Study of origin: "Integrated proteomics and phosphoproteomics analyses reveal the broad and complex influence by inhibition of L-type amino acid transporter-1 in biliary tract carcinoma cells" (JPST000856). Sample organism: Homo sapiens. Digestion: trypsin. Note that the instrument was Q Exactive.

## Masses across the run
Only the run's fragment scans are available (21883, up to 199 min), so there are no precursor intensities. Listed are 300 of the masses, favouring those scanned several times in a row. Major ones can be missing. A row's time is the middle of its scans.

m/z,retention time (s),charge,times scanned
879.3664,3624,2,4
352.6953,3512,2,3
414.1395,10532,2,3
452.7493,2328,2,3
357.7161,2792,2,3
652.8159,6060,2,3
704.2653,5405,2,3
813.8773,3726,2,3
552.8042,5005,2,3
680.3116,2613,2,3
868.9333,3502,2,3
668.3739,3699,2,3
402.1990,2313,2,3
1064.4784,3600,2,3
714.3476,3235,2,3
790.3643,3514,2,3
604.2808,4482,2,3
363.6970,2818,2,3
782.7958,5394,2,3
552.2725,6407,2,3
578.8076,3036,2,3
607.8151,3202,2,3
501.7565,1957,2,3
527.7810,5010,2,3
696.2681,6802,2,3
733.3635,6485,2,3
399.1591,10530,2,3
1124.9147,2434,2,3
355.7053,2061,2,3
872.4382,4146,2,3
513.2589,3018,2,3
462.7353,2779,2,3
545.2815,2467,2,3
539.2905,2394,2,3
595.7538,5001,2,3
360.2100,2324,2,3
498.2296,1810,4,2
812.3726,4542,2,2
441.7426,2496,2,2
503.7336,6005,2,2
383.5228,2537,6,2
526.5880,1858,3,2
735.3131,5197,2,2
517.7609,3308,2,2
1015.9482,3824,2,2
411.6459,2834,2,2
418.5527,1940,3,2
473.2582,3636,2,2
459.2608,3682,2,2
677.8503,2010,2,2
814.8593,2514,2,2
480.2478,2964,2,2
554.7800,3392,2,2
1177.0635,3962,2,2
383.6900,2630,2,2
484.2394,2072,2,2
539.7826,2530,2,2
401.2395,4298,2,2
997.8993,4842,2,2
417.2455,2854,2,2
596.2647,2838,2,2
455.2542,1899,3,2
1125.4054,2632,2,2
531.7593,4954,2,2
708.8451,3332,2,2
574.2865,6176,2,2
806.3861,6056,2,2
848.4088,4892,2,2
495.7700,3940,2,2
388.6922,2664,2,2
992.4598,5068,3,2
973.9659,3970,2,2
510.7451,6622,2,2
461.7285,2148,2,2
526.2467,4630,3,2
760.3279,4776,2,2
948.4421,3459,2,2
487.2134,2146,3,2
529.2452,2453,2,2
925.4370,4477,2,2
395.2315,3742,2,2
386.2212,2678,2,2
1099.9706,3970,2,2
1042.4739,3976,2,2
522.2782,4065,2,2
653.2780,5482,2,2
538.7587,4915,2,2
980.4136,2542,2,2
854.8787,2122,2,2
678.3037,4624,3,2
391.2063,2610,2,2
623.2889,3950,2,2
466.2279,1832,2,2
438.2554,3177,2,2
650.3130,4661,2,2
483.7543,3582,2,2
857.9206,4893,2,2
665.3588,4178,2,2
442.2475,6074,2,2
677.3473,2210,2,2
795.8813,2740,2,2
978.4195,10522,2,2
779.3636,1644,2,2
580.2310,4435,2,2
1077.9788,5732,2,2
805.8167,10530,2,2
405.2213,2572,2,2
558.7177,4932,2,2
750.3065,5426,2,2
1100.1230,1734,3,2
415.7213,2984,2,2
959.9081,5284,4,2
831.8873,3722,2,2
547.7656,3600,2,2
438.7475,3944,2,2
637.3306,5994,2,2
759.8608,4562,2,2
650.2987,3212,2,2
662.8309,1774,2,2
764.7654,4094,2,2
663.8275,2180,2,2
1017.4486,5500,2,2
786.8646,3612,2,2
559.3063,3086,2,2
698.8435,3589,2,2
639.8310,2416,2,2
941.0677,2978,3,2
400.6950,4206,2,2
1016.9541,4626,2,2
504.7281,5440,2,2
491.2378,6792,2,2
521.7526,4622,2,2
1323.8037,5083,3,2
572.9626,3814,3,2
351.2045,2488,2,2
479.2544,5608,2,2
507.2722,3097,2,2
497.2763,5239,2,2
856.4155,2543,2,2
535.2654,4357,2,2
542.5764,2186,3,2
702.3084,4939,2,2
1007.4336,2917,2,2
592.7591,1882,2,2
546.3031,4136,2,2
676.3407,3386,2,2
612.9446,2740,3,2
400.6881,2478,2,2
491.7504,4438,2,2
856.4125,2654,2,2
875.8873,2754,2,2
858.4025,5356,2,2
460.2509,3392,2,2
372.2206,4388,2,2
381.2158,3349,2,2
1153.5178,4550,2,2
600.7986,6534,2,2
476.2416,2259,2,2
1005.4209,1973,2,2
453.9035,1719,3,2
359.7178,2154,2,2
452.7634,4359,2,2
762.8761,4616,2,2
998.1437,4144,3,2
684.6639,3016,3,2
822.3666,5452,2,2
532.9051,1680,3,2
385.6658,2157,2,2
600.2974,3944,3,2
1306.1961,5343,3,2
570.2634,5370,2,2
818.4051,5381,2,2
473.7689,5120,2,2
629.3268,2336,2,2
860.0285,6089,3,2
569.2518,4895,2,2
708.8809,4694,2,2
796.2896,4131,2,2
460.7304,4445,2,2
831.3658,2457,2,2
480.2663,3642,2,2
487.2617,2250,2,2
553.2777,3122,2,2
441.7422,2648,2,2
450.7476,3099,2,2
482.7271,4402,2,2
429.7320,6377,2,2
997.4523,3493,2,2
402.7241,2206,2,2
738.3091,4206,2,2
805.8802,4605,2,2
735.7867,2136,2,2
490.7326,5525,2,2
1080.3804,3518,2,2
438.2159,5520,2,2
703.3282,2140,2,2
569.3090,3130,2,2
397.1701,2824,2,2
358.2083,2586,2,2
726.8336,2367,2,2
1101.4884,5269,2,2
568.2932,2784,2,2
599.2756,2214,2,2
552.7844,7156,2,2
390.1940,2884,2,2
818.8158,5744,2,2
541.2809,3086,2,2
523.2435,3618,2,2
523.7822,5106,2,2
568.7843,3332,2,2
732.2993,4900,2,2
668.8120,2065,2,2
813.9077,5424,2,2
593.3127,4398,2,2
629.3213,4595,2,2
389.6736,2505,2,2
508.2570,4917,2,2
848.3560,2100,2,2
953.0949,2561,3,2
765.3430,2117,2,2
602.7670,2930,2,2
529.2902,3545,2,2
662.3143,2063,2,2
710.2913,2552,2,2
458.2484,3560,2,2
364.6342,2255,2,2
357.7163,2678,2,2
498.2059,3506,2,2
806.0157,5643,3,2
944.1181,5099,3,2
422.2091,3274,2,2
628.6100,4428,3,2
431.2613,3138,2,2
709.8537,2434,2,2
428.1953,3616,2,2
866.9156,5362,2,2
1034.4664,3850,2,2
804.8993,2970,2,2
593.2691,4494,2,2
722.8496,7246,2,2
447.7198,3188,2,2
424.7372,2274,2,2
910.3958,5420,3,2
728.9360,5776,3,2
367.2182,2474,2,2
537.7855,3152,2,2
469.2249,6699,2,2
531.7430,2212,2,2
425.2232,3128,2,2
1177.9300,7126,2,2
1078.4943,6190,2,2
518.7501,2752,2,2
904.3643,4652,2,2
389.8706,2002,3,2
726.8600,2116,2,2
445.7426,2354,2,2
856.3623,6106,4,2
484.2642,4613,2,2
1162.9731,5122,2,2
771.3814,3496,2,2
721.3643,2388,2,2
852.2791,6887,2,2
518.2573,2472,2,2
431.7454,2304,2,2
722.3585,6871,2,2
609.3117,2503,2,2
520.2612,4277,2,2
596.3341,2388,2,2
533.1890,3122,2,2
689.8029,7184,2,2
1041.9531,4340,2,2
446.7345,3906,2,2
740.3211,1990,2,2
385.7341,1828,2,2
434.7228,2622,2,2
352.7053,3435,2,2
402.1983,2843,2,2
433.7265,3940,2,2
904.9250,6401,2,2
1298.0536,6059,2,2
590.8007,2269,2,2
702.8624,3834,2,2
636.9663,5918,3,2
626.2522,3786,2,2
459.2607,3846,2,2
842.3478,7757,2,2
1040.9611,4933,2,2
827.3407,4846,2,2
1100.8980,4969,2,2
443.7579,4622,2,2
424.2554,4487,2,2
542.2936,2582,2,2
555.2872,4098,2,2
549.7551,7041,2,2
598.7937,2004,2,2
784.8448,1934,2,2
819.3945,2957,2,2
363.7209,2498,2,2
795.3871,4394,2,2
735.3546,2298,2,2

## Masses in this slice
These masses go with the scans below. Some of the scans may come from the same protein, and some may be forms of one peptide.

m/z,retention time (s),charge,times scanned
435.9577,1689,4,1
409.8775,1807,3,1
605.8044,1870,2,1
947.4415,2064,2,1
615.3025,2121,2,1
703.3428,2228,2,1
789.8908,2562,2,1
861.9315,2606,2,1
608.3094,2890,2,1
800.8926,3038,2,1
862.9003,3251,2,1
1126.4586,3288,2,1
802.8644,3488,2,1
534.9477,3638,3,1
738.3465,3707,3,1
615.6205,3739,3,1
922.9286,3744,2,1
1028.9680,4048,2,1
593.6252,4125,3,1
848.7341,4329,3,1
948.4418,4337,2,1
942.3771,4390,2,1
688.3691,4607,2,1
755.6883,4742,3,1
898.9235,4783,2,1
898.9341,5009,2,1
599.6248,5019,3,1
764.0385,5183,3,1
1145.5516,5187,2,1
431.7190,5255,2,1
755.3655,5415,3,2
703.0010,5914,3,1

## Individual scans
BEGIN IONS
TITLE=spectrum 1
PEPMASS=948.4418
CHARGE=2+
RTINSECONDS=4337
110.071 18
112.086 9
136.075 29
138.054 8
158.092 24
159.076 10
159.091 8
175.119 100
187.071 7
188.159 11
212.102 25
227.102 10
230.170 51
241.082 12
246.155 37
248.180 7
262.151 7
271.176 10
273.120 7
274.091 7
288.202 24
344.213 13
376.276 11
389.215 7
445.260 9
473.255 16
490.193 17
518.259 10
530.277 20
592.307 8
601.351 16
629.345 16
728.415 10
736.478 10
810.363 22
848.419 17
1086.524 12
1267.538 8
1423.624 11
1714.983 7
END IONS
ID: (tmt)-NEGVVGGEDYEEVDR [99%]
Fragment matches: immonium R-NH3 at 112.086, immonium Y at 136.075, y1-NH3 at 158.092, internal-EG-CO at 159.076, y1 at 175.119, internal-EG at 187.071, whole tag at 230.170, y2-NH3 at 273.120, b1 at 344.213, y3 at 389.215, a2 at 445.260, b2 at 473.255, y4 at 518.259, b3 at 530.277, a4 at 601.351, b4 at 629.345, b5 at 728.415, y6 at 810.363, b9 at 1086.524, y11 at 1267.538, y13 at 1423.624

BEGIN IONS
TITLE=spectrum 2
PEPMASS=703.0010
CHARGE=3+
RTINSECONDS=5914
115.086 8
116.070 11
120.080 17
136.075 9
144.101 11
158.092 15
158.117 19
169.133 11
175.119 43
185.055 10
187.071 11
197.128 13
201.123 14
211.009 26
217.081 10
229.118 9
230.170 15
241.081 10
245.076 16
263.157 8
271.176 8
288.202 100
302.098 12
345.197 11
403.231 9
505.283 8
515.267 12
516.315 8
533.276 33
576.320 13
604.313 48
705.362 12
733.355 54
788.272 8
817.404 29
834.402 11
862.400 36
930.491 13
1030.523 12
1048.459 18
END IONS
ID: (tmt)-DSTAEEADELDGEIDLR [99%]
Fragment matches: y1-NH3 at 158.092, y1 at 175.119, internal-AD at 187.071, internal-LD-CO at 201.123, internal-DE-CO at 217.081, internal-LD at 229.118, whole tag at 230.170, internal-DE at 245.076, y2-NH3 at 271.176, y2 at 288.202, internal-DGE at 302.098, b1 at 345.197, y3 at 403.231, a3 at 505.283, b3-H2O at 515.267, y4 at 516.315, b3 at 533.276, a4 at 576.320, b4 at 604.313, a5 at 705.362, b5 at 733.355, y7 at 817.404, a6 at 834.402, b6 at 862.400, y8 at 930.491, b8 at 1048.459

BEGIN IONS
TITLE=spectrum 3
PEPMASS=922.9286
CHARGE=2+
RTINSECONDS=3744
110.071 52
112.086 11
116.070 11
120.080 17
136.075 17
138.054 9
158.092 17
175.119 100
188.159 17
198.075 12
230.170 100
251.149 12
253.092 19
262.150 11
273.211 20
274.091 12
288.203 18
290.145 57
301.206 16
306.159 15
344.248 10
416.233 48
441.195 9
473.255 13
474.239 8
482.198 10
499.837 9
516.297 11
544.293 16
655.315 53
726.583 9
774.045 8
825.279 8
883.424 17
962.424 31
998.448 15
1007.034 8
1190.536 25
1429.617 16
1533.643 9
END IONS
ID: (tmt)-ADGATSDDLDLHDDR [99%]
Fragment matches: immonium H at 110.071, immonium R-NH3 at 112.086, y1-NH3 at 158.092, y1 at 175.119, whole tag at 230.170, internal-LH at 251.149, internal-HD at 253.092, a1 at 273.211, y2 at 290.145, b1 at 301.206, b2 at 416.233, b3 at 473.255, a4 at 516.297, b4 at 544.293, y5 at 655.315, y7 at 883.424, b8 at 962.424, y8 at 998.448, b10 at 1190.536, y13 at 1429.617

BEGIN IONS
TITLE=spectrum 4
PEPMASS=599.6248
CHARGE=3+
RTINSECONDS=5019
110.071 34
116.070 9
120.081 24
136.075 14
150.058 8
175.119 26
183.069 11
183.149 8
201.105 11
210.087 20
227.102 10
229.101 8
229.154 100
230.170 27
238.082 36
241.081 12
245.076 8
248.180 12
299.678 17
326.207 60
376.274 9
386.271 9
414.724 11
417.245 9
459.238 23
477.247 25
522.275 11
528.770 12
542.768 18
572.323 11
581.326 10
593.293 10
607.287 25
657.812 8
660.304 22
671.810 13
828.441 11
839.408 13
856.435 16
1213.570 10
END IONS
ID: (tmt)-RPDEEPMEEEPPL [99%]
Fragment matches: internal-PM-CO at 201.105, internal-EP at 227.102, internal-PM at 229.101, y2 at 229.154, whole tag at 230.170, internal-DE at 245.076, b3++ at 299.678, y3 at 326.207, b1 at 386.271, b6++ at 477.247, b7++ at 542.768, b3-NH3 at 581.326, b8++ at 607.287, b9++ at 671.810, a5 at 828.441, b5-NH3 at 839.408, b5 at 856.435, b8 at 1213.570

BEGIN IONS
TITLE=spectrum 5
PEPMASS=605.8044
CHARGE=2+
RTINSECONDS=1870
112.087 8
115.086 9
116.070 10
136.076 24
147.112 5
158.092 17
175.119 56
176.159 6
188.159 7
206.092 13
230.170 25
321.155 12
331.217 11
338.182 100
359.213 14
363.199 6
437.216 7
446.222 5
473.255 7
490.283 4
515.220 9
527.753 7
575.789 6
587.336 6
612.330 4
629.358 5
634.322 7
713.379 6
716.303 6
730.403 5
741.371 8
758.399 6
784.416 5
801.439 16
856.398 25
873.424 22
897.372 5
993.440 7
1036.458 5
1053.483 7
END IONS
ID: (tmt)-ENREDYR [99%]
Fragment matches: immonium R-NH3 at 112.087, immonium Y at 136.076, y1-NH3 at 158.092, y1 at 175.119, whole tag at 230.170, y2-NH3 at 321.155, a1 at 331.217, y2 at 338.182, b1 at 359.213, b5++ at 437.216, b2 at 473.255, internal-NRED at 515.220, b3-NH3 at 612.330, b3 at 629.358, a4 at 730.403, b4-NH3 at 741.371, b4 at 758.399, b5-NH3 at 856.398, b5 at 873.424

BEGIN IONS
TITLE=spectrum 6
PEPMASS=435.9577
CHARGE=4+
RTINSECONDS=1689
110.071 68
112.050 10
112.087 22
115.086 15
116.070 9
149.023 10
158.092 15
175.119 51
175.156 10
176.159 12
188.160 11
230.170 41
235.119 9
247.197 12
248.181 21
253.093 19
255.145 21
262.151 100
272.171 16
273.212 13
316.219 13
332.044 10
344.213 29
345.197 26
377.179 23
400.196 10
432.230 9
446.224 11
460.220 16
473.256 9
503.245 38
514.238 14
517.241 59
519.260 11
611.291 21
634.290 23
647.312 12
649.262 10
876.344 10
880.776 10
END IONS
ID: (tmt)-DSSDRENPPHDSR [99%]
Fragment matches: immonium H at 110.071, immonium R-NH3 at 112.087, y1-NH3 at 158.092, y1 at 175.119, whole tag at 230.170, internal-PH at 235.119, internal-HD at 253.093, y2 at 262.151, b1 at 345.197, y3 at 377.179, internal-REN at 400.196, b2 at 432.230, b6++ at 460.220, y4 at 514.238, b7++ at 517.241, b3 at 519.260, y5 at 611.291, b4 at 634.290

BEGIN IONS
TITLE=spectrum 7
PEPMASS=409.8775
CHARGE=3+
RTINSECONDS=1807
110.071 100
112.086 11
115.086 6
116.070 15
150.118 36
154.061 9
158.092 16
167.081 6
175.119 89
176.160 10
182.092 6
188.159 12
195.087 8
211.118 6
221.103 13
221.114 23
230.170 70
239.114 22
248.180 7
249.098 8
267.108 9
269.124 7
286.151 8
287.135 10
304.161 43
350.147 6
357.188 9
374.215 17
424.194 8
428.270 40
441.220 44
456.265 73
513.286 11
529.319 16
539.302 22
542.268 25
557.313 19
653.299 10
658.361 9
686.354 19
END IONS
ID: (tmt)-PETETHER [99%]
Fragment matches: immonium H at 110.071, immonium R-NH3 at 112.086, y1-NH3 at 158.092, y1 at 175.119, internal-TH-CO at 211.118, internal-TH-H2O at 221.103, y3++ at 221.114, whole tag at 230.170, internal-TH at 239.114, internal-HE-H2O at 249.098, internal-HE at 267.108, y2-H2O at 286.151, y2-NH3 at 287.135, y2 at 304.161, y3-NH3 at 424.194, a2 at 428.270, y3 at 441.220, b2 at 456.265, a3 at 529.319, b3-H2O at 539.302, y4 at 542.268, b3 at 557.313, y5-H2O at 653.299, a4 at 658.361, b4 at 686.354

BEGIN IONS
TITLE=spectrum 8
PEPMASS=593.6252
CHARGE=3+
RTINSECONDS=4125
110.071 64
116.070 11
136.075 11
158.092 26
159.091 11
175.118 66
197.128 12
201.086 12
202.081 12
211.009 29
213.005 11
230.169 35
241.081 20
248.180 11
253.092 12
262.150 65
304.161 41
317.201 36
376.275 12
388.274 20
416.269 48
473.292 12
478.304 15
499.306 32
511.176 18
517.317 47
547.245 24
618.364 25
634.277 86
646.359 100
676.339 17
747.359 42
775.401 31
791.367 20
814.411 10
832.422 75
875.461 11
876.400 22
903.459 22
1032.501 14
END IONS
ID: (tmt)-SVTEQ(deam)GAELSNEER [99%]
Fragment matches: y1-NH3 at 158.092, y1 at 175.118, internal-AE at 201.086, internal-SN at 202.081, whole tag at 230.169, y2 at 304.161, b1 at 317.201, a2 at 388.274, b2 at 416.269, b3-H2O at 499.306, b3 at 517.317, y4 at 547.245, a4 at 618.364, y5 at 634.277, b4 at 646.359, y6 at 747.359, b5 at 775.401, b6-H2O at 814.411, b6 at 832.422, a7 at 875.461, y7 at 876.400, b7 at 903.459, b8 at 1032.501

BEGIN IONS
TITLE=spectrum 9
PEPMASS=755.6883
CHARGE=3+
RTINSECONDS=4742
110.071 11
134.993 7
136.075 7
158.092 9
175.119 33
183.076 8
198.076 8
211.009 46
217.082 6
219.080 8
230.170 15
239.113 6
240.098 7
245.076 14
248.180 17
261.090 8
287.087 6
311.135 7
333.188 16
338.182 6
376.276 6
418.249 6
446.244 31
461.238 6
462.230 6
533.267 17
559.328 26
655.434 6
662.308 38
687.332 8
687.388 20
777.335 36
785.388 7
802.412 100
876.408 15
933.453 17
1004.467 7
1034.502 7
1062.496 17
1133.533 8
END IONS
ID: (tmt)-SELQDMEAQQVN(deam)EAESAR [99%]
Fragment matches: y1-NH3 at 158.092, y1 at 175.119, internal-ES at 217.082, whole tag at 230.170, internal-N(deam)E at 245.076, internal-ME at 261.090, y3 at 333.188, a2 at 418.249, b2 at 446.244, y4 at 462.230, y5 at 533.267, b3 at 559.328, y6 at 662.308, b4 at 687.388, y7 at 777.335, b5-NH3 at 785.388, b5 at 802.412, y8 at 876.408, b6 at 933.453, y9 at 1004.467, a7 at 1034.502, b7 at 1062.496, b8 at 1133.533

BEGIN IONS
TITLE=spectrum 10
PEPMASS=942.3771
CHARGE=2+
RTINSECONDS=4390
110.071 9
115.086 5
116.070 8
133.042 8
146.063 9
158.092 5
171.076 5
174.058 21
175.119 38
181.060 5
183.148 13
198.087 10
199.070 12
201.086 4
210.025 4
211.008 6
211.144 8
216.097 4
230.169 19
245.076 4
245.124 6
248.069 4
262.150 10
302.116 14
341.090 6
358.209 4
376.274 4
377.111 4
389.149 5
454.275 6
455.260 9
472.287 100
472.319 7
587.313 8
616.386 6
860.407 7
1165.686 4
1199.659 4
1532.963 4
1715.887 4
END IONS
ID: (ac)-MQSC(cam)ESSGDSADDPLSR [99%]
Fragment matches: immonium C(cam) at 133.042, a1 at 146.063, y1-NH3 at 158.092, b1 at 174.058, y1 at 175.119, internal-PL-CO at 183.148, internal-QS-H2O at 198.087, internal-PL at 211.144, internal-QS at 216.097, y2-NH3 at 245.124, internal-SC(cam) at 248.069, y2 at 262.150, b2 at 302.116, y3-NH3 at 358.209, internal-SC(cam)E at 377.111, b3 at 389.149, y4-H2O at 454.275, y4-NH3 at 455.260, y4 at 472.287, y5 at 587.313, y8 at 860.407

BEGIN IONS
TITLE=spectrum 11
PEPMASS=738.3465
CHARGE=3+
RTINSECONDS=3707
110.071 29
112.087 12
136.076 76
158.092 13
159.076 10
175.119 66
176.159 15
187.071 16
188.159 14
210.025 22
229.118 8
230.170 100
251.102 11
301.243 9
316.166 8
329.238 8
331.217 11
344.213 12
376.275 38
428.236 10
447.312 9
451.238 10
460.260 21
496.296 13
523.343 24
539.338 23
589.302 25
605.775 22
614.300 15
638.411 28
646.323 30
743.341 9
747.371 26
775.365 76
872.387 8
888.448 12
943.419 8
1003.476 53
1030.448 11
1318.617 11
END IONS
ID: (tmt)-TEEGEIDYSAEEGENRR [99%]
Fragment matches: immonium R-NH3 at 112.087, immonium Y at 136.076, y1-NH3 at 158.092, internal-SA at 159.076, y1 at 175.119, internal-EG at 187.071, internal-ID at 229.118, whole tag at 230.170, internal-YS at 251.102, y5++ at 316.166, b1 at 331.217, y3-NH3 at 428.236, b2 at 460.260, b3 at 589.302, y10++ at 605.775, y5-NH3 at 614.300, b4 at 646.323, y6-NH3 at 743.341, a5 at 747.371, b5 at 775.365, y7-NH3 at 872.387, b6 at 888.448, y8-NH3 at 943.419, b7 at 1003.476, y9-NH3 at 1030.448

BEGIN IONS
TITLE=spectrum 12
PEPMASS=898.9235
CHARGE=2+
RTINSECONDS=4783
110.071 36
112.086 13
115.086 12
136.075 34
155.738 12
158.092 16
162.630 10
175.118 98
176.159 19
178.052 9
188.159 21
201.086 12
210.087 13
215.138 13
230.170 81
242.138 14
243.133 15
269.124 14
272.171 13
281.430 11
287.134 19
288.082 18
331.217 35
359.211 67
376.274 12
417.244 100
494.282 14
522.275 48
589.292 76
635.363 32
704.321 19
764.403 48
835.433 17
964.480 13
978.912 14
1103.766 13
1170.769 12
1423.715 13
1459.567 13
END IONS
ID: (tmt)-EYLEAEEN(deam)GDLER [90%]
Fragment matches: immonium R-NH3 at 112.086, immonium Y at 136.075, y1-NH3 at 158.092, y1 at 175.118, internal-EA at 201.086, internal-LE-CO at 215.138, whole tag at 230.170, internal-LE at 243.133, y2-NH3 at 287.134, internal-N(deam)GD at 288.082, a1 at 331.217, b1 at 359.211, y3 at 417.244, a2 at 494.282, b2 at 522.275, y5 at 589.292, b3 at 635.363, y6 at 704.321, b4 at 764.403, b5 at 835.433, b6 at 964.480

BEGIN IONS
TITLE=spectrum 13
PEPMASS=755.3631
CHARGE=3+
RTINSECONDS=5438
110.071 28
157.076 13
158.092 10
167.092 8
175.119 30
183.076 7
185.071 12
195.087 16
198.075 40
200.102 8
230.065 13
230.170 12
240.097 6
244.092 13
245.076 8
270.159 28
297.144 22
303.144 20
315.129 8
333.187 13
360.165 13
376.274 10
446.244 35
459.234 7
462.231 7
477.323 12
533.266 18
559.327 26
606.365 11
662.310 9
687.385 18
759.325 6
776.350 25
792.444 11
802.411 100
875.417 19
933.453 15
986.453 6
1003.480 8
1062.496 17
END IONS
Against scan 9, the neutral mass is about 0.98 Da lighter. Shared peaks include that scan's b5, b6, b7, y1, y3, y4, y5 and y6. Moved by the same mass: scan 9's y7 to 776.350, y8 to 875.417, y9 to 1003.480.
ID: (tmt)-SELQDMEAQQVNEAESAR [99%]
Fragment matches: y1-NH3 at 158.092, y1 at 175.119, internal-AQ at 200.102, whole tag at 230.170, internal-QD at 244.092, internal-NEA at 315.129, y3 at 333.187, b2 at 446.244, y4 at 462.231, y5 at 533.266, b3 at 559.327, y6 at 662.310, b4 at 687.385, y7-NH3 at 759.325, y7 at 776.350, b5 at 802.411, y8 at 875.417, b6 at 933.453, y9-NH3 at 986.453, y9 at 1003.480, b7 at 1062.496

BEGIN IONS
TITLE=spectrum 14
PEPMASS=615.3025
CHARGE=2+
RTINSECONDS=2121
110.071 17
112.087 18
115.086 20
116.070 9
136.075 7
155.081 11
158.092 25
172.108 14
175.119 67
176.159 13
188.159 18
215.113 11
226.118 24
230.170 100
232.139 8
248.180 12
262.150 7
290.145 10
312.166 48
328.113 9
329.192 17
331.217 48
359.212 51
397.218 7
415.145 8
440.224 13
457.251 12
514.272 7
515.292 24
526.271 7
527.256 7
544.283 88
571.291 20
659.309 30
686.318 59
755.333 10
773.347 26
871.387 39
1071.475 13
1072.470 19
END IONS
ID: (tmt)-EPDDSPQGR [98%]
Fragment matches: immonium R-NH3 at 112.087, y1-NH3 at 158.092, y1 at 175.119, y2-NH3 at 215.113, internal-PQ at 226.118, whole tag at 230.170, y2 at 232.139, internal-PDD at 328.113, a1 at 331.217, b1 at 359.212, internal-PDDS at 415.145, y4-NH3 at 440.224, y4 at 457.251, y5-H2O at 526.271, y5-NH3 at 527.256, y5 at 544.283, b3 at 571.291, y6 at 659.309, b4 at 686.318, b5-H2O at 755.333, b5 at 773.347, y8 at 871.387

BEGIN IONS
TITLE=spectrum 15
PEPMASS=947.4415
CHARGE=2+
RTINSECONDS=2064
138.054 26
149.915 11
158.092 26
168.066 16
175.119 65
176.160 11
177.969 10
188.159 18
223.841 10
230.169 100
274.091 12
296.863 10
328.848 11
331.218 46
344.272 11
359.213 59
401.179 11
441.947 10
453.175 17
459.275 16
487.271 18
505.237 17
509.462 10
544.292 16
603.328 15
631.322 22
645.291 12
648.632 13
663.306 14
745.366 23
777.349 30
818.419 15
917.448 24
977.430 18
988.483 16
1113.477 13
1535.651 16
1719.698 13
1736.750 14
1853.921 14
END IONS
ID: (tmt)-EQGSNTAAENTGSNER [99%]
Fragment matches: y1-NH3 at 158.092, y1 at 175.119, whole tag at 230.169, a1 at 331.218, b1 at 359.213, y3-NH3 at 401.179, a2 at 459.275, b2 at 487.271, y4 at 505.237, b3 at 544.292, a4 at 603.328, b4 at 631.322, y6-H2O at 645.291, y6 at 663.306, b5 at 745.366, y7 at 777.349, b7 at 917.448, y9 at 977.430, b8 at 988.483

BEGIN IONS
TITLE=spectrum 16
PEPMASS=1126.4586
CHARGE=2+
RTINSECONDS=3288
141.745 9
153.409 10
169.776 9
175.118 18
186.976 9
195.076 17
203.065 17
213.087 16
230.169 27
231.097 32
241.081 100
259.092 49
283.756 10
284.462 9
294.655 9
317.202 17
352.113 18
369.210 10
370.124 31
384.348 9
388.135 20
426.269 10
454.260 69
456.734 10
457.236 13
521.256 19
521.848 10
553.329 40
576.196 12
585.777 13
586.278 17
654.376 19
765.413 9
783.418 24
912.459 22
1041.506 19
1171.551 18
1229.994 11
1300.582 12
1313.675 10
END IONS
ID: (tmt)-SHVTEEEEEEEEEESDS [99%]
Fragment matches: y2-H2O at 203.065, whole tag at 230.169, b1 at 317.202, internal-EEE-H2O at 370.124, internal-EEE at 388.135, a2 at 426.269, b2 at 454.260, b3 at 553.329, b8++ at 585.777, b8++ iso1 at 586.278, b4 at 654.376, b5-H2O at 765.413, b5 at 783.418, b6 at 912.459, b7 at 1041.506

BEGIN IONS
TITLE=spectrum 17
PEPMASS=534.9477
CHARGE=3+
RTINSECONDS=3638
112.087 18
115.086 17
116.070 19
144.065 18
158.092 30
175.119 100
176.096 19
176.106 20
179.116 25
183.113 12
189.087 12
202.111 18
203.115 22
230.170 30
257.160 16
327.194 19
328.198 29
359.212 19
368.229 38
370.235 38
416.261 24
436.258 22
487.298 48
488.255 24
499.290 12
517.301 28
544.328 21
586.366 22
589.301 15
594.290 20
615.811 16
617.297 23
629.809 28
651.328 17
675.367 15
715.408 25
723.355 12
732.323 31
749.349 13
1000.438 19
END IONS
ID: (tmt)-EEEDREVAAAVR [99%]
Fragment matches: immonium R-NH3 at 112.087, y1-NH3 at 158.092, y1 at 175.119, whole tag at 230.170, y2-NH3 at 257.160, y3-NH3 at 328.198, b1 at 359.212, y4 at 416.261, y8++ at 436.258, y5 at 487.298, b2 at 488.255, y6 at 586.366, a3 at 589.301, b8++ at 594.290, b3 at 617.297, b9++ at 629.809, y7 at 715.408, b4 at 732.323, b6-NH3 at 1000.438

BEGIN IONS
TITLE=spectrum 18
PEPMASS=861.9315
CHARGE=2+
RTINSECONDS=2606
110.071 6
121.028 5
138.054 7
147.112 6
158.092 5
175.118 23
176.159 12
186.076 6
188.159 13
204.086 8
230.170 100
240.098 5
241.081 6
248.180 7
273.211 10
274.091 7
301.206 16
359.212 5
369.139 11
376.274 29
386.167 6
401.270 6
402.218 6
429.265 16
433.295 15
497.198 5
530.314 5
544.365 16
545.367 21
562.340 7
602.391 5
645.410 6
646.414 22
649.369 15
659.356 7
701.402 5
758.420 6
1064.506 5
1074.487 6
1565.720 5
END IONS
ID: (tmt)-AQTEGNEDSEGK(tmt) [99%]
Fragment matches: whole tag at 230.170, a1 at 273.211, b1 at 301.206, y1 at 376.274, a2 at 401.270, b2 at 429.265, y2 at 433.295, b3 at 530.314, y3 at 562.340, y4 at 649.369, b4 at 659.356, y8 at 1064.506, b8 at 1074.487

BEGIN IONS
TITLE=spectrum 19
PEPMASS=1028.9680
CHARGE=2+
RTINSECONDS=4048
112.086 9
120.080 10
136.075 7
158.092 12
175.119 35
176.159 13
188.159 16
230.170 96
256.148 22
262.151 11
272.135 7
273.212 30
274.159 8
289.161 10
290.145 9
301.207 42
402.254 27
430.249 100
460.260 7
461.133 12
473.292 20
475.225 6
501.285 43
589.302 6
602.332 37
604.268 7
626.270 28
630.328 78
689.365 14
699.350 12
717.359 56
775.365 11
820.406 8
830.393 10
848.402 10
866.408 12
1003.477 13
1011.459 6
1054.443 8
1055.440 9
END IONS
Compared with scan 11, the neutral mass is about 156.10 Da lighter. Recurring here: scan 11's b2, b3, b5, b7 and y1.
ID: (tmt)-TEEGEIDYSAEEGENR [90%]
Fragment matches: immonium R-NH3 at 112.086, immonium Y at 136.075, y1-NH3 at 158.092, y1 at 175.119, whole tag at 230.170, y2-NH3 at 272.135, y2 at 289.161, b2 at 460.260, y4 at 475.225, b3 at 589.302, y5 at 604.268, b5 at 775.365, b7 at 1003.477, y9 at 1054.443, y9 iso1 at 1055.440

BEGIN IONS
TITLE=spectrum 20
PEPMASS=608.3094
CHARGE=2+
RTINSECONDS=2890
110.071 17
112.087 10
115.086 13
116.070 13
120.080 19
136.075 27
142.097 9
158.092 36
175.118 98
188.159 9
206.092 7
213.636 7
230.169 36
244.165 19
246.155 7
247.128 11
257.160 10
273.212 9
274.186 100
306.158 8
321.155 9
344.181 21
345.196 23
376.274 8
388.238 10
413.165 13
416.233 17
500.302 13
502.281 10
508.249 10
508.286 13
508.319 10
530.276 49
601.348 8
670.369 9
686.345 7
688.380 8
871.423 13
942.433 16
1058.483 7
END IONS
ID: (tmt)-DANPAEDVR [98%]
Fragment matches: immonium R-NH3 at 112.087, y1-NH3 at 158.092, y1 at 175.118, whole tag at 230.169, y2-NH3 at 257.160, y2 at 274.186, b1 at 345.196, a2 at 388.238, internal-PAED at 413.165, b2 at 416.233, a3 at 502.281, b3 at 530.276, y6 at 686.345, y8 at 871.423, b7 at 942.433

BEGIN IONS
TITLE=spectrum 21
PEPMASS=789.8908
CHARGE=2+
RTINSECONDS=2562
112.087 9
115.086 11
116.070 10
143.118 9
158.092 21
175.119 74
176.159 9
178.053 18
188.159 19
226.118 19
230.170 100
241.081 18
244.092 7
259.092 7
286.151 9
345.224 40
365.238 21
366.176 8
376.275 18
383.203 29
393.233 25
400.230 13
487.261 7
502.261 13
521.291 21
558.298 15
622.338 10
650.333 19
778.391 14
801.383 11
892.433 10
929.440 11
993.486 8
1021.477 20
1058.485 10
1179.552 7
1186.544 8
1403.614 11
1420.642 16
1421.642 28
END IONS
ID: (tmt)-YQEQGGEASPQR [99%]
Fragment matches: immonium R-NH3 at 112.087, y1-NH3 at 158.092, y1 at 175.119, internal-PQ at 226.118, whole tag at 230.170, internal-GGE at 244.092, y2-NH3 at 286.151, a1 at 365.238, y3-NH3 at 383.203, b1 at 393.233, y3 at 400.230, y4 at 487.261, b2 at 521.291, y5 at 558.298, a3 at 622.338, b3 at 650.333, b4 at 778.391, y8 at 801.383, b6 at 892.433, y9 at 929.440, a7 at 993.486, b7 at 1021.477, y10 at 1058.485, b9 at 1179.552, y11 at 1186.544

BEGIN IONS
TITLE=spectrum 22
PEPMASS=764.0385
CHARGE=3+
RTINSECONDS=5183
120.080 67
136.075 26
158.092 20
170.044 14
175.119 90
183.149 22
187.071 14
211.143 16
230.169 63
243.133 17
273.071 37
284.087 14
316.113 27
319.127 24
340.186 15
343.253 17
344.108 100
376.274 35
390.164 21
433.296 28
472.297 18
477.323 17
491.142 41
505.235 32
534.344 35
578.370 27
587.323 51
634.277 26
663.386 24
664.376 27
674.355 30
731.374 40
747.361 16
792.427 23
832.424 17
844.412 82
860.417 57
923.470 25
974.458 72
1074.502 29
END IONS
ID: (tmt)-IEDSGENLETEPLESQDR [90%]
Fragment matches: y1-NH3 at 158.092, y1 at 175.119, internal-PL-CO at 183.149, internal-GE at 187.071, internal-PL at 211.143, whole tag at 230.169, internal-LE at 243.133, internal-EPL at 340.186, b1 at 343.253, b2 at 472.297, y4 at 505.235, b3 at 587.323, y5 at 634.277, b4 at 674.355, b5 at 731.374, y6 at 747.361, a6 at 832.424, y7 at 844.412, b6 at 860.417, b7 at 974.458, y9 at 1074.502

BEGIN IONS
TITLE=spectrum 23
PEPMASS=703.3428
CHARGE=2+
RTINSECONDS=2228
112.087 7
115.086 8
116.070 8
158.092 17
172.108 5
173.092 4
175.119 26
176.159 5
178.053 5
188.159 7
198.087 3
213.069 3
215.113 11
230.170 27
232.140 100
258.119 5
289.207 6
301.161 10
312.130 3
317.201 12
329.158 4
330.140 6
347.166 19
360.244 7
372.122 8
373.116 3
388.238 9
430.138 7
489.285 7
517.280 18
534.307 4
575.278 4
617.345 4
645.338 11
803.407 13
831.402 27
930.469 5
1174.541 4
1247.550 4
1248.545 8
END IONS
ID: (tmt)-SAEQGEVEN(deam)GR [99%]
Fragment matches: immonium R-NH3 at 112.087, y1-NH3 at 158.092, y1 at 175.119, y2-NH3 at 215.113, whole tag at 230.170, y2 at 232.140, a1 at 289.207, b1 at 317.201, y3-H2O at 329.158, y3-NH3 at 330.140, y3 at 347.166, a2 at 360.244, b2 at 388.238, a3 at 489.285, b3 at 517.280, y5 at 575.278, a4 at 617.345, b4 at 645.338, a6 at 803.407, b6 at 831.402, b7 at 930.469, b9 at 1174.541

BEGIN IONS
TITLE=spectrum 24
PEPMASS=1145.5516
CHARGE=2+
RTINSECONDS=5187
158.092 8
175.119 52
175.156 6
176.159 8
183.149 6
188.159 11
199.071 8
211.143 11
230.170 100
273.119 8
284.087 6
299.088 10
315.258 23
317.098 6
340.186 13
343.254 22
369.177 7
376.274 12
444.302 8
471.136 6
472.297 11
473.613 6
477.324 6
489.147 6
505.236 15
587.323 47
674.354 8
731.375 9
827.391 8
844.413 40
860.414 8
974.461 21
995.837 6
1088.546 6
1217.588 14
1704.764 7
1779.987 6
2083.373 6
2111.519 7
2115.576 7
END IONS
Same neutral mass as scan 22, at another charge and at about the same time. Shared peaks include scan 22's b3, b4, b5, b6, b7, y1, y4 and y7.
ID: (tmt)-IEDSGENLETEPLESQDR [99%]
Fragment matches: y1-NH3 at 158.092, y1 at 175.119, internal-PL-CO at 183.149, internal-PL at 211.143, whole tag at 230.170, y2-NH3 at 273.119, a1 at 315.258, internal-EPL at 340.186, b1 at 343.254, a2 at 444.302, b2 at 472.297, y4 at 505.236, b3 at 587.323, b4 at 674.354, b5 at 731.375, y7-NH3 at 827.391, y7 at 844.413, b6 at 860.414, b7 at 974.461

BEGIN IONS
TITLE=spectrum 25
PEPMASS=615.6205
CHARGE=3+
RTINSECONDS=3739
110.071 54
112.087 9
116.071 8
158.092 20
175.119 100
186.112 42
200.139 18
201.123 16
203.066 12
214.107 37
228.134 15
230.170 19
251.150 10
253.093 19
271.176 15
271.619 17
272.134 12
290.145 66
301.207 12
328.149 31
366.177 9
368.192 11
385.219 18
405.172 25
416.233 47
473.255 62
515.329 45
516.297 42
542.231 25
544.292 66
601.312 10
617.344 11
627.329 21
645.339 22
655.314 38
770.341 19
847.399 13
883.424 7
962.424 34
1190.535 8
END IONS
The same neutral mass as scan 3, at another charge and at about the same time. Recurring here: scan 3's b3, b4, b8, b10, y1, y2, y5 and y7.
ID: (tmt)-ADGATSDDLDLHDDR [99%]
Fragment matches: immonium H at 110.071, immonium R-NH3 at 112.087, y1-NH3 at 158.092, y1 at 175.119, internal-SD at 203.066, whole tag at 230.170, internal-LH at 251.150, internal-HD at 253.093, y4++ at 271.619, y2-H2O at 272.134, y2 at 290.145, b1 at 301.207, internal-DLH at 366.177, y3 at 405.172, b2 at 416.233, b3 at 473.255, a4 at 516.297, y4 at 542.231, b4 at 544.292, a5 at 617.344, b5-H2O at 627.329, b5 at 645.339, y5 at 655.314, y6 at 770.341, b7 at 847.399, y7 at 883.424, b8 at 962.424, b10 at 1190.535

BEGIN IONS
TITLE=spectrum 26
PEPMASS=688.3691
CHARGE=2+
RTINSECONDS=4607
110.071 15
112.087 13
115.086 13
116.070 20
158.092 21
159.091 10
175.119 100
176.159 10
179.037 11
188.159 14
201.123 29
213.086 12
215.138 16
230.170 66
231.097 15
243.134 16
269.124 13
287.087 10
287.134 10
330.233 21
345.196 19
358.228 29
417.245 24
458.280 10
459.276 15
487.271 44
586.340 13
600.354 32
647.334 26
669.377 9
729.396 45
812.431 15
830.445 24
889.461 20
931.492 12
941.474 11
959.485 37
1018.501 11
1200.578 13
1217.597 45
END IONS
ID: (tmt)-QELETELER [99%]
Fragment matches: immonium R-NH3 at 112.087, y1-NH3 at 158.092, y1 at 175.119, internal-ET-H2O at 213.086, internal-EL-CO at 215.138, whole tag at 230.170, internal-ET at 231.097, internal-EL at 243.134, y2-NH3 at 287.134, a1 at 330.233, b1 at 358.228, y3 at 417.245, a2 at 459.276, b2 at 487.271, b3 at 600.354, y5 at 647.334, b4 at 729.396, b5-H2O at 812.431, b5 at 830.445, y7 at 889.461, a6 at 931.492, b6-H2O at 941.474, b6 at 959.485, y8 at 1018.501

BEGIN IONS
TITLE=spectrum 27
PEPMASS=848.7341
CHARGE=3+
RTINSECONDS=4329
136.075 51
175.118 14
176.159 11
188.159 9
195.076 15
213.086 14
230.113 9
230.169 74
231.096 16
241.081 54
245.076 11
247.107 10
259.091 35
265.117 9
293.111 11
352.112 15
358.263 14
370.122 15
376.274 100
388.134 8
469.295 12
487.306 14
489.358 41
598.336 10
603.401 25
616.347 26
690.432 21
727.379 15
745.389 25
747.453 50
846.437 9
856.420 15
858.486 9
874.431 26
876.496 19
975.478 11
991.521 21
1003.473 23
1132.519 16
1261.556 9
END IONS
ID: K(tmt)EEEEEEEEYDEGSNLK(tmt) [85%]; (tmt)-KEEEEEEEEYDEGSNLK(tmt) [10%]
The peaks do not settle the modification site.
Fragment matches, assuming the first: immonium Y at 136.075, whole tag at 230.169, internal-EE-CO at 231.096, internal-EE-H2O at 241.081, internal-DE at 245.076, internal-EE at 259.091, internal-EY-CO at 265.117, internal-EY at 293.111, y1-H2O at 358.263, internal-EEE-H2O at 370.122, y1 at 376.274, internal-EEE at 388.134, b2-H2O at 469.295, b2 at 487.306, y2 at 489.358, b3-H2O at 598.336, y3 at 603.401, b3 at 616.347, y4 at 690.432, b4-H2O at 727.379, b4 at 745.389, y5 at 747.453, a5 at 846.437, b5-H2O at 856.420, y6-H2O at 858.486, b5 at 874.431, y6 at 876.496, a6 at 975.478, y7 at 991.521, b6 at 1003.473, b7 at 1132.519, b8 at 1261.556

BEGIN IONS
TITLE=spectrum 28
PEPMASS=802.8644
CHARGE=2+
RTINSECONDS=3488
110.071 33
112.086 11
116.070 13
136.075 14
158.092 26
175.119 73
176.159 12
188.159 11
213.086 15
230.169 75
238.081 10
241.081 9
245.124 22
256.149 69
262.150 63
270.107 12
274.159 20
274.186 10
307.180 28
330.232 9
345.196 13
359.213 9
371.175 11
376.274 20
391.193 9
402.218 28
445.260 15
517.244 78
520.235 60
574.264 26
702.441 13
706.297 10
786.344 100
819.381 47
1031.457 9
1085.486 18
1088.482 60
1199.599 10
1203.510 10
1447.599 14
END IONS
ID: (tmt)-GDDGPDIADEESR [99%]
Fragment matches: immonium R-NH3 at 112.086, y1-NH3 at 158.092, y1 at 175.119, internal-PD at 213.086, whole tag at 230.169, y2-NH3 at 245.124, y2 at 262.150, internal-DGP at 270.107, y3 at 391.193, b2 at 402.218, b3 at 517.244, y4 at 520.235, b4 at 574.264, y6 at 706.297, b6 at 786.344, y7 at 819.381, y9 at 1031.457, b9 at 1085.486, y10 at 1088.482, y11 at 1203.510

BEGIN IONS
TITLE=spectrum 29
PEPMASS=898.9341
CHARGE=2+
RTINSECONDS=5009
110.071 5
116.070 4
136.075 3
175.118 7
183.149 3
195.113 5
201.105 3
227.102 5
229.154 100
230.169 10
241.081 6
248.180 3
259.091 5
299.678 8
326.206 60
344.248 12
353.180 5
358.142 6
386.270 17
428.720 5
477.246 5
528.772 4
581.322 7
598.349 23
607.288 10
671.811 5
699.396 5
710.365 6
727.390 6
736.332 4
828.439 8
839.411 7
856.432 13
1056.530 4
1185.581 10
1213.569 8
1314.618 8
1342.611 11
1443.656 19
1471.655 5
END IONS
The same neutral mass as scan 4, in a different charge state and at about the same time. Recurring here: scan 4's b1, b5, b6++, b8, b8++, b9++, y2 and y3.
ID: (tmt)-RPDEEPMEEEPPL [99%]
Fragment matches: internal-PP at 195.113, internal-EP at 227.102, y2 at 229.154, whole tag at 230.169, internal-EE-H2O at 241.081, internal-EE at 259.091, y3 at 326.206, internal-EPM at 358.142, b1 at 386.270, b6++ at 477.246, b3-NH3 at 581.322, b3 at 598.349, b8++ at 607.288, b9++ at 671.811, a4 at 699.396, b4-NH3 at 710.365, b4 at 727.390, b10++ at 736.332, a5 at 828.439, b5-NH3 at 839.411, b5 at 856.432, a8 at 1185.581, b8 at 1213.569, a9 at 1314.618, b9 at 1342.611, a10 at 1443.656, b10 at 1471.655

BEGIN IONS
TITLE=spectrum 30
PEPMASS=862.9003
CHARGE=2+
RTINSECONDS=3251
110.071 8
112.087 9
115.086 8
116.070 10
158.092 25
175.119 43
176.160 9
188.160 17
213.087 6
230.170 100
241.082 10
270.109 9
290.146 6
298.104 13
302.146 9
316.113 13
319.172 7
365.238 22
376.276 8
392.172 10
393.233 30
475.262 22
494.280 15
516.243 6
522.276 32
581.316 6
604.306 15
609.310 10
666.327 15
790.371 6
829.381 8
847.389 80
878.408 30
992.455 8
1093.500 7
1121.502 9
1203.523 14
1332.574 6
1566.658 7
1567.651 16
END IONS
ID: (tmt)-YESGPDGGEEGVSGR [99%]
Fragment matches: immonium R-NH3 at 112.087, y1-NH3 at 158.092, y1 at 175.119, internal-PD at 213.087, whole tag at 230.170, internal-GPD at 270.109, internal-GEE-H2O at 298.104, y3-NH3 at 302.146, internal-GEE at 316.113, y3 at 319.172, a1 at 365.238, b1 at 393.233, y5 at 475.262, a2 at 494.280, b2 at 522.276, a3 at 581.316, y6 at 604.306, b3 at 609.310, b4 at 666.327, y8 at 790.371, y9-H2O at 829.381, y9 at 847.389, b6 at 878.408, b8 at 992.455, a9 at 1093.500, b9 at 1121.502, y13 at 1203.523, y14 at 1332.574

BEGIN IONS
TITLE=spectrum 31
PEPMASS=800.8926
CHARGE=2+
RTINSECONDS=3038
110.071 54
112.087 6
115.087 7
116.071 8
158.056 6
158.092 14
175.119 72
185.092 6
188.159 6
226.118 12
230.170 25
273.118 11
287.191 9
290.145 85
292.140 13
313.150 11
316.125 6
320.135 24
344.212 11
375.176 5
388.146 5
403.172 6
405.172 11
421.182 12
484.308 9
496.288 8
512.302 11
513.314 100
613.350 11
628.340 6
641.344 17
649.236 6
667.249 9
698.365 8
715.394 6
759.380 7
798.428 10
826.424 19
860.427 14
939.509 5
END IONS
ID: (tmt)-GGPAEGQLQEN(deam)DR [99%]
Fragment matches: immonium R-NH3 at 112.087, y1-NH3 at 158.092, y1 at 175.119, internal-GPA at 226.118, whole tag at 230.170, y2-NH3 at 273.118, b1 at 287.191, y2 at 290.145, b2 at 344.212, y3-NH3 at 388.146, y3 at 405.172, a4 at 484.308, b4 at 512.302, a5 at 613.350, b5 at 641.344, b6 at 698.365, a7 at 798.428, b7 at 826.424, b8 at 939.509

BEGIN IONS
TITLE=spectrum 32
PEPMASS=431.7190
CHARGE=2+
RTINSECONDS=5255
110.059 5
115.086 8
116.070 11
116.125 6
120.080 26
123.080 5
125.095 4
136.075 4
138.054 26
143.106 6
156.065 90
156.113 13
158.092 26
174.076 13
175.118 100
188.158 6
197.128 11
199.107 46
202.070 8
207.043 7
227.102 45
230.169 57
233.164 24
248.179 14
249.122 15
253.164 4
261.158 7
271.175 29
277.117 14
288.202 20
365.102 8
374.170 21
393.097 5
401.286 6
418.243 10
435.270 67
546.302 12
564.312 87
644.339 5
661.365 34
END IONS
ID: no confident match

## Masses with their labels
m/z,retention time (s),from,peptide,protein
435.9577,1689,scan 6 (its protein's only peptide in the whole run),(tmt)-DSSDRENPPHDSR,JADE3 (rests on one peptide)
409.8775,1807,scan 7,(tmt)-PETETHER,TRMT5
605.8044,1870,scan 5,(tmt)-ENREDYR,STIP1
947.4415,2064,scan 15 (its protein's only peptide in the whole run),(tmt)-EQGSNTAAENTGSNER,SIRPA (rests on one peptide)
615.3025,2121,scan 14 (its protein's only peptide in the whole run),(tmt)-EPDDSPQGR,MRC2 (rests on one peptide)
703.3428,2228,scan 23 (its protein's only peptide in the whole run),(tmt)-SAEQGEVEN(deam)GR,TRAPPC6B (rests on one peptide)
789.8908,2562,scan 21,(tmt)-YQEQGGEASPQR,DBNL
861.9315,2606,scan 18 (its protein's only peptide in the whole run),(tmt)-AQTEGNEDSEGK(tmt),STARD7 (rests on one peptide)
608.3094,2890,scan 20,(tmt)-DANPAEDVR,TRMT5
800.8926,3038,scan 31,(tmt)-GGPAEGQLQEN(deam)DR,TJP1
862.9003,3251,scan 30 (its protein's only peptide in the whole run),(tmt)-YESGPDGGEEGVSGR,a variant or close relative of KLC1 (rests on one peptide)
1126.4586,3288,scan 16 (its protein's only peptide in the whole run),(tmt)-SHVTEEEEEEEEEESDS,SNAPC5 (rests on one peptide)
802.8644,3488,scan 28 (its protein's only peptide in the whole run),(tmt)-GDDGPDIADEESR,KMT2D (rests on one peptide)
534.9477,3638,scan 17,(tmt)-EEEDREVAAAVR,ZNF598
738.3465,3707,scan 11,(tmt)-TEEGEIDYSAEEGENRR,HNRNPLL
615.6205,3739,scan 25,(tmt)-ADGATSDDLDLHDDR,TJP1
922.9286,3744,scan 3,(tmt)-ADGATSDDLDLHDDR,TJP1
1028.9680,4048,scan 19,(tmt)-TEEGEIDYSAEEGENR,HNRNPLL
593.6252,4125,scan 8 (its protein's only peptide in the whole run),(tmt)-SVTEQ(deam)GAELSNEER,YWHAZ (rests on one peptide)
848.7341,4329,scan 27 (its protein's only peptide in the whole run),K(tmt)EEEEEEEEYDEGSNLK(tmt) (site uncertain),MLEC (rests on one peptide)
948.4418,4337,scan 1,(tmt)-NEGVVGGEDYEEVDR,ZNF598
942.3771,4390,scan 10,(ac)-MQSC(cam)ESSGDSADDPLSR,SMOX
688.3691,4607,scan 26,(tmt)-QELETELER,GOLGA5
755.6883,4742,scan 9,(tmt)-SELQDMEAQQVN(deam)EAESAR,GOLGA5
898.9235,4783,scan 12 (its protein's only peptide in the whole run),(tmt)-EYLEAEEN(deam)GDLER,ESS2 (rests on one peptide)
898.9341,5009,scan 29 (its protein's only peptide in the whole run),(tmt)-RPDEEPMEEEPPL,HDAC4 (rests on one peptide)
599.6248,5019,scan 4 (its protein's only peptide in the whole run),(tmt)-RPDEEPMEEEPPL,HDAC4 (rests on one peptide)
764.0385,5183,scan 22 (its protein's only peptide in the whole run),(tmt)-IEDSGENLETEPLESQDR,RPP38 (rests on one peptide)
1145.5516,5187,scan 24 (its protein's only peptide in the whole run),(tmt)-IEDSGENLETEPLESQDR,RPP38 (rests on one peptide)
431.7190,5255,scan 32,no label,-
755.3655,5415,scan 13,(tmt)-SELQDMEAQQVNEAESAR,GOLGA5
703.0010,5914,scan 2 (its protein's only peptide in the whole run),(tmt)-DSTAEEADELDGEIDLR,TRIOBP (rests on one peptide)

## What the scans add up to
- Scans 1 and 17: 2 peptides of E3 ubiquitin-protein ligase ZNF598 (ZNF598, Q86UK7). These scans cover residues 297-311 and 339-350 of its 904 residues.
- Scans 3, 25 and 31: 2 peptides of Tight junction protein 1 (TJP1, Q07157). These scans cover residues 62-74 and 805-819 of its 1748 residues.
- Scans 7 and 20: 2 peptides of tRNA (guanine(37)-N(1))-methyltransferase (TRMT5, Q32P41). These scans cover residues 61-68 and 424-432 of its 509 residues.
- Scans 9, 13 and 26: 2 peptides of Golgin subfamily A member 5 (GOLGA5, Q8TBA6). These scans cover residues 494-511 and 529-537 of its 731 residues.
- Scans 11 and 19: 2 peptides of Heterogeneous nuclear ribonucleoprotein L-like (HNRNPLL, Q8WVV9). These scans cover residues 27-43 of its 542 residues.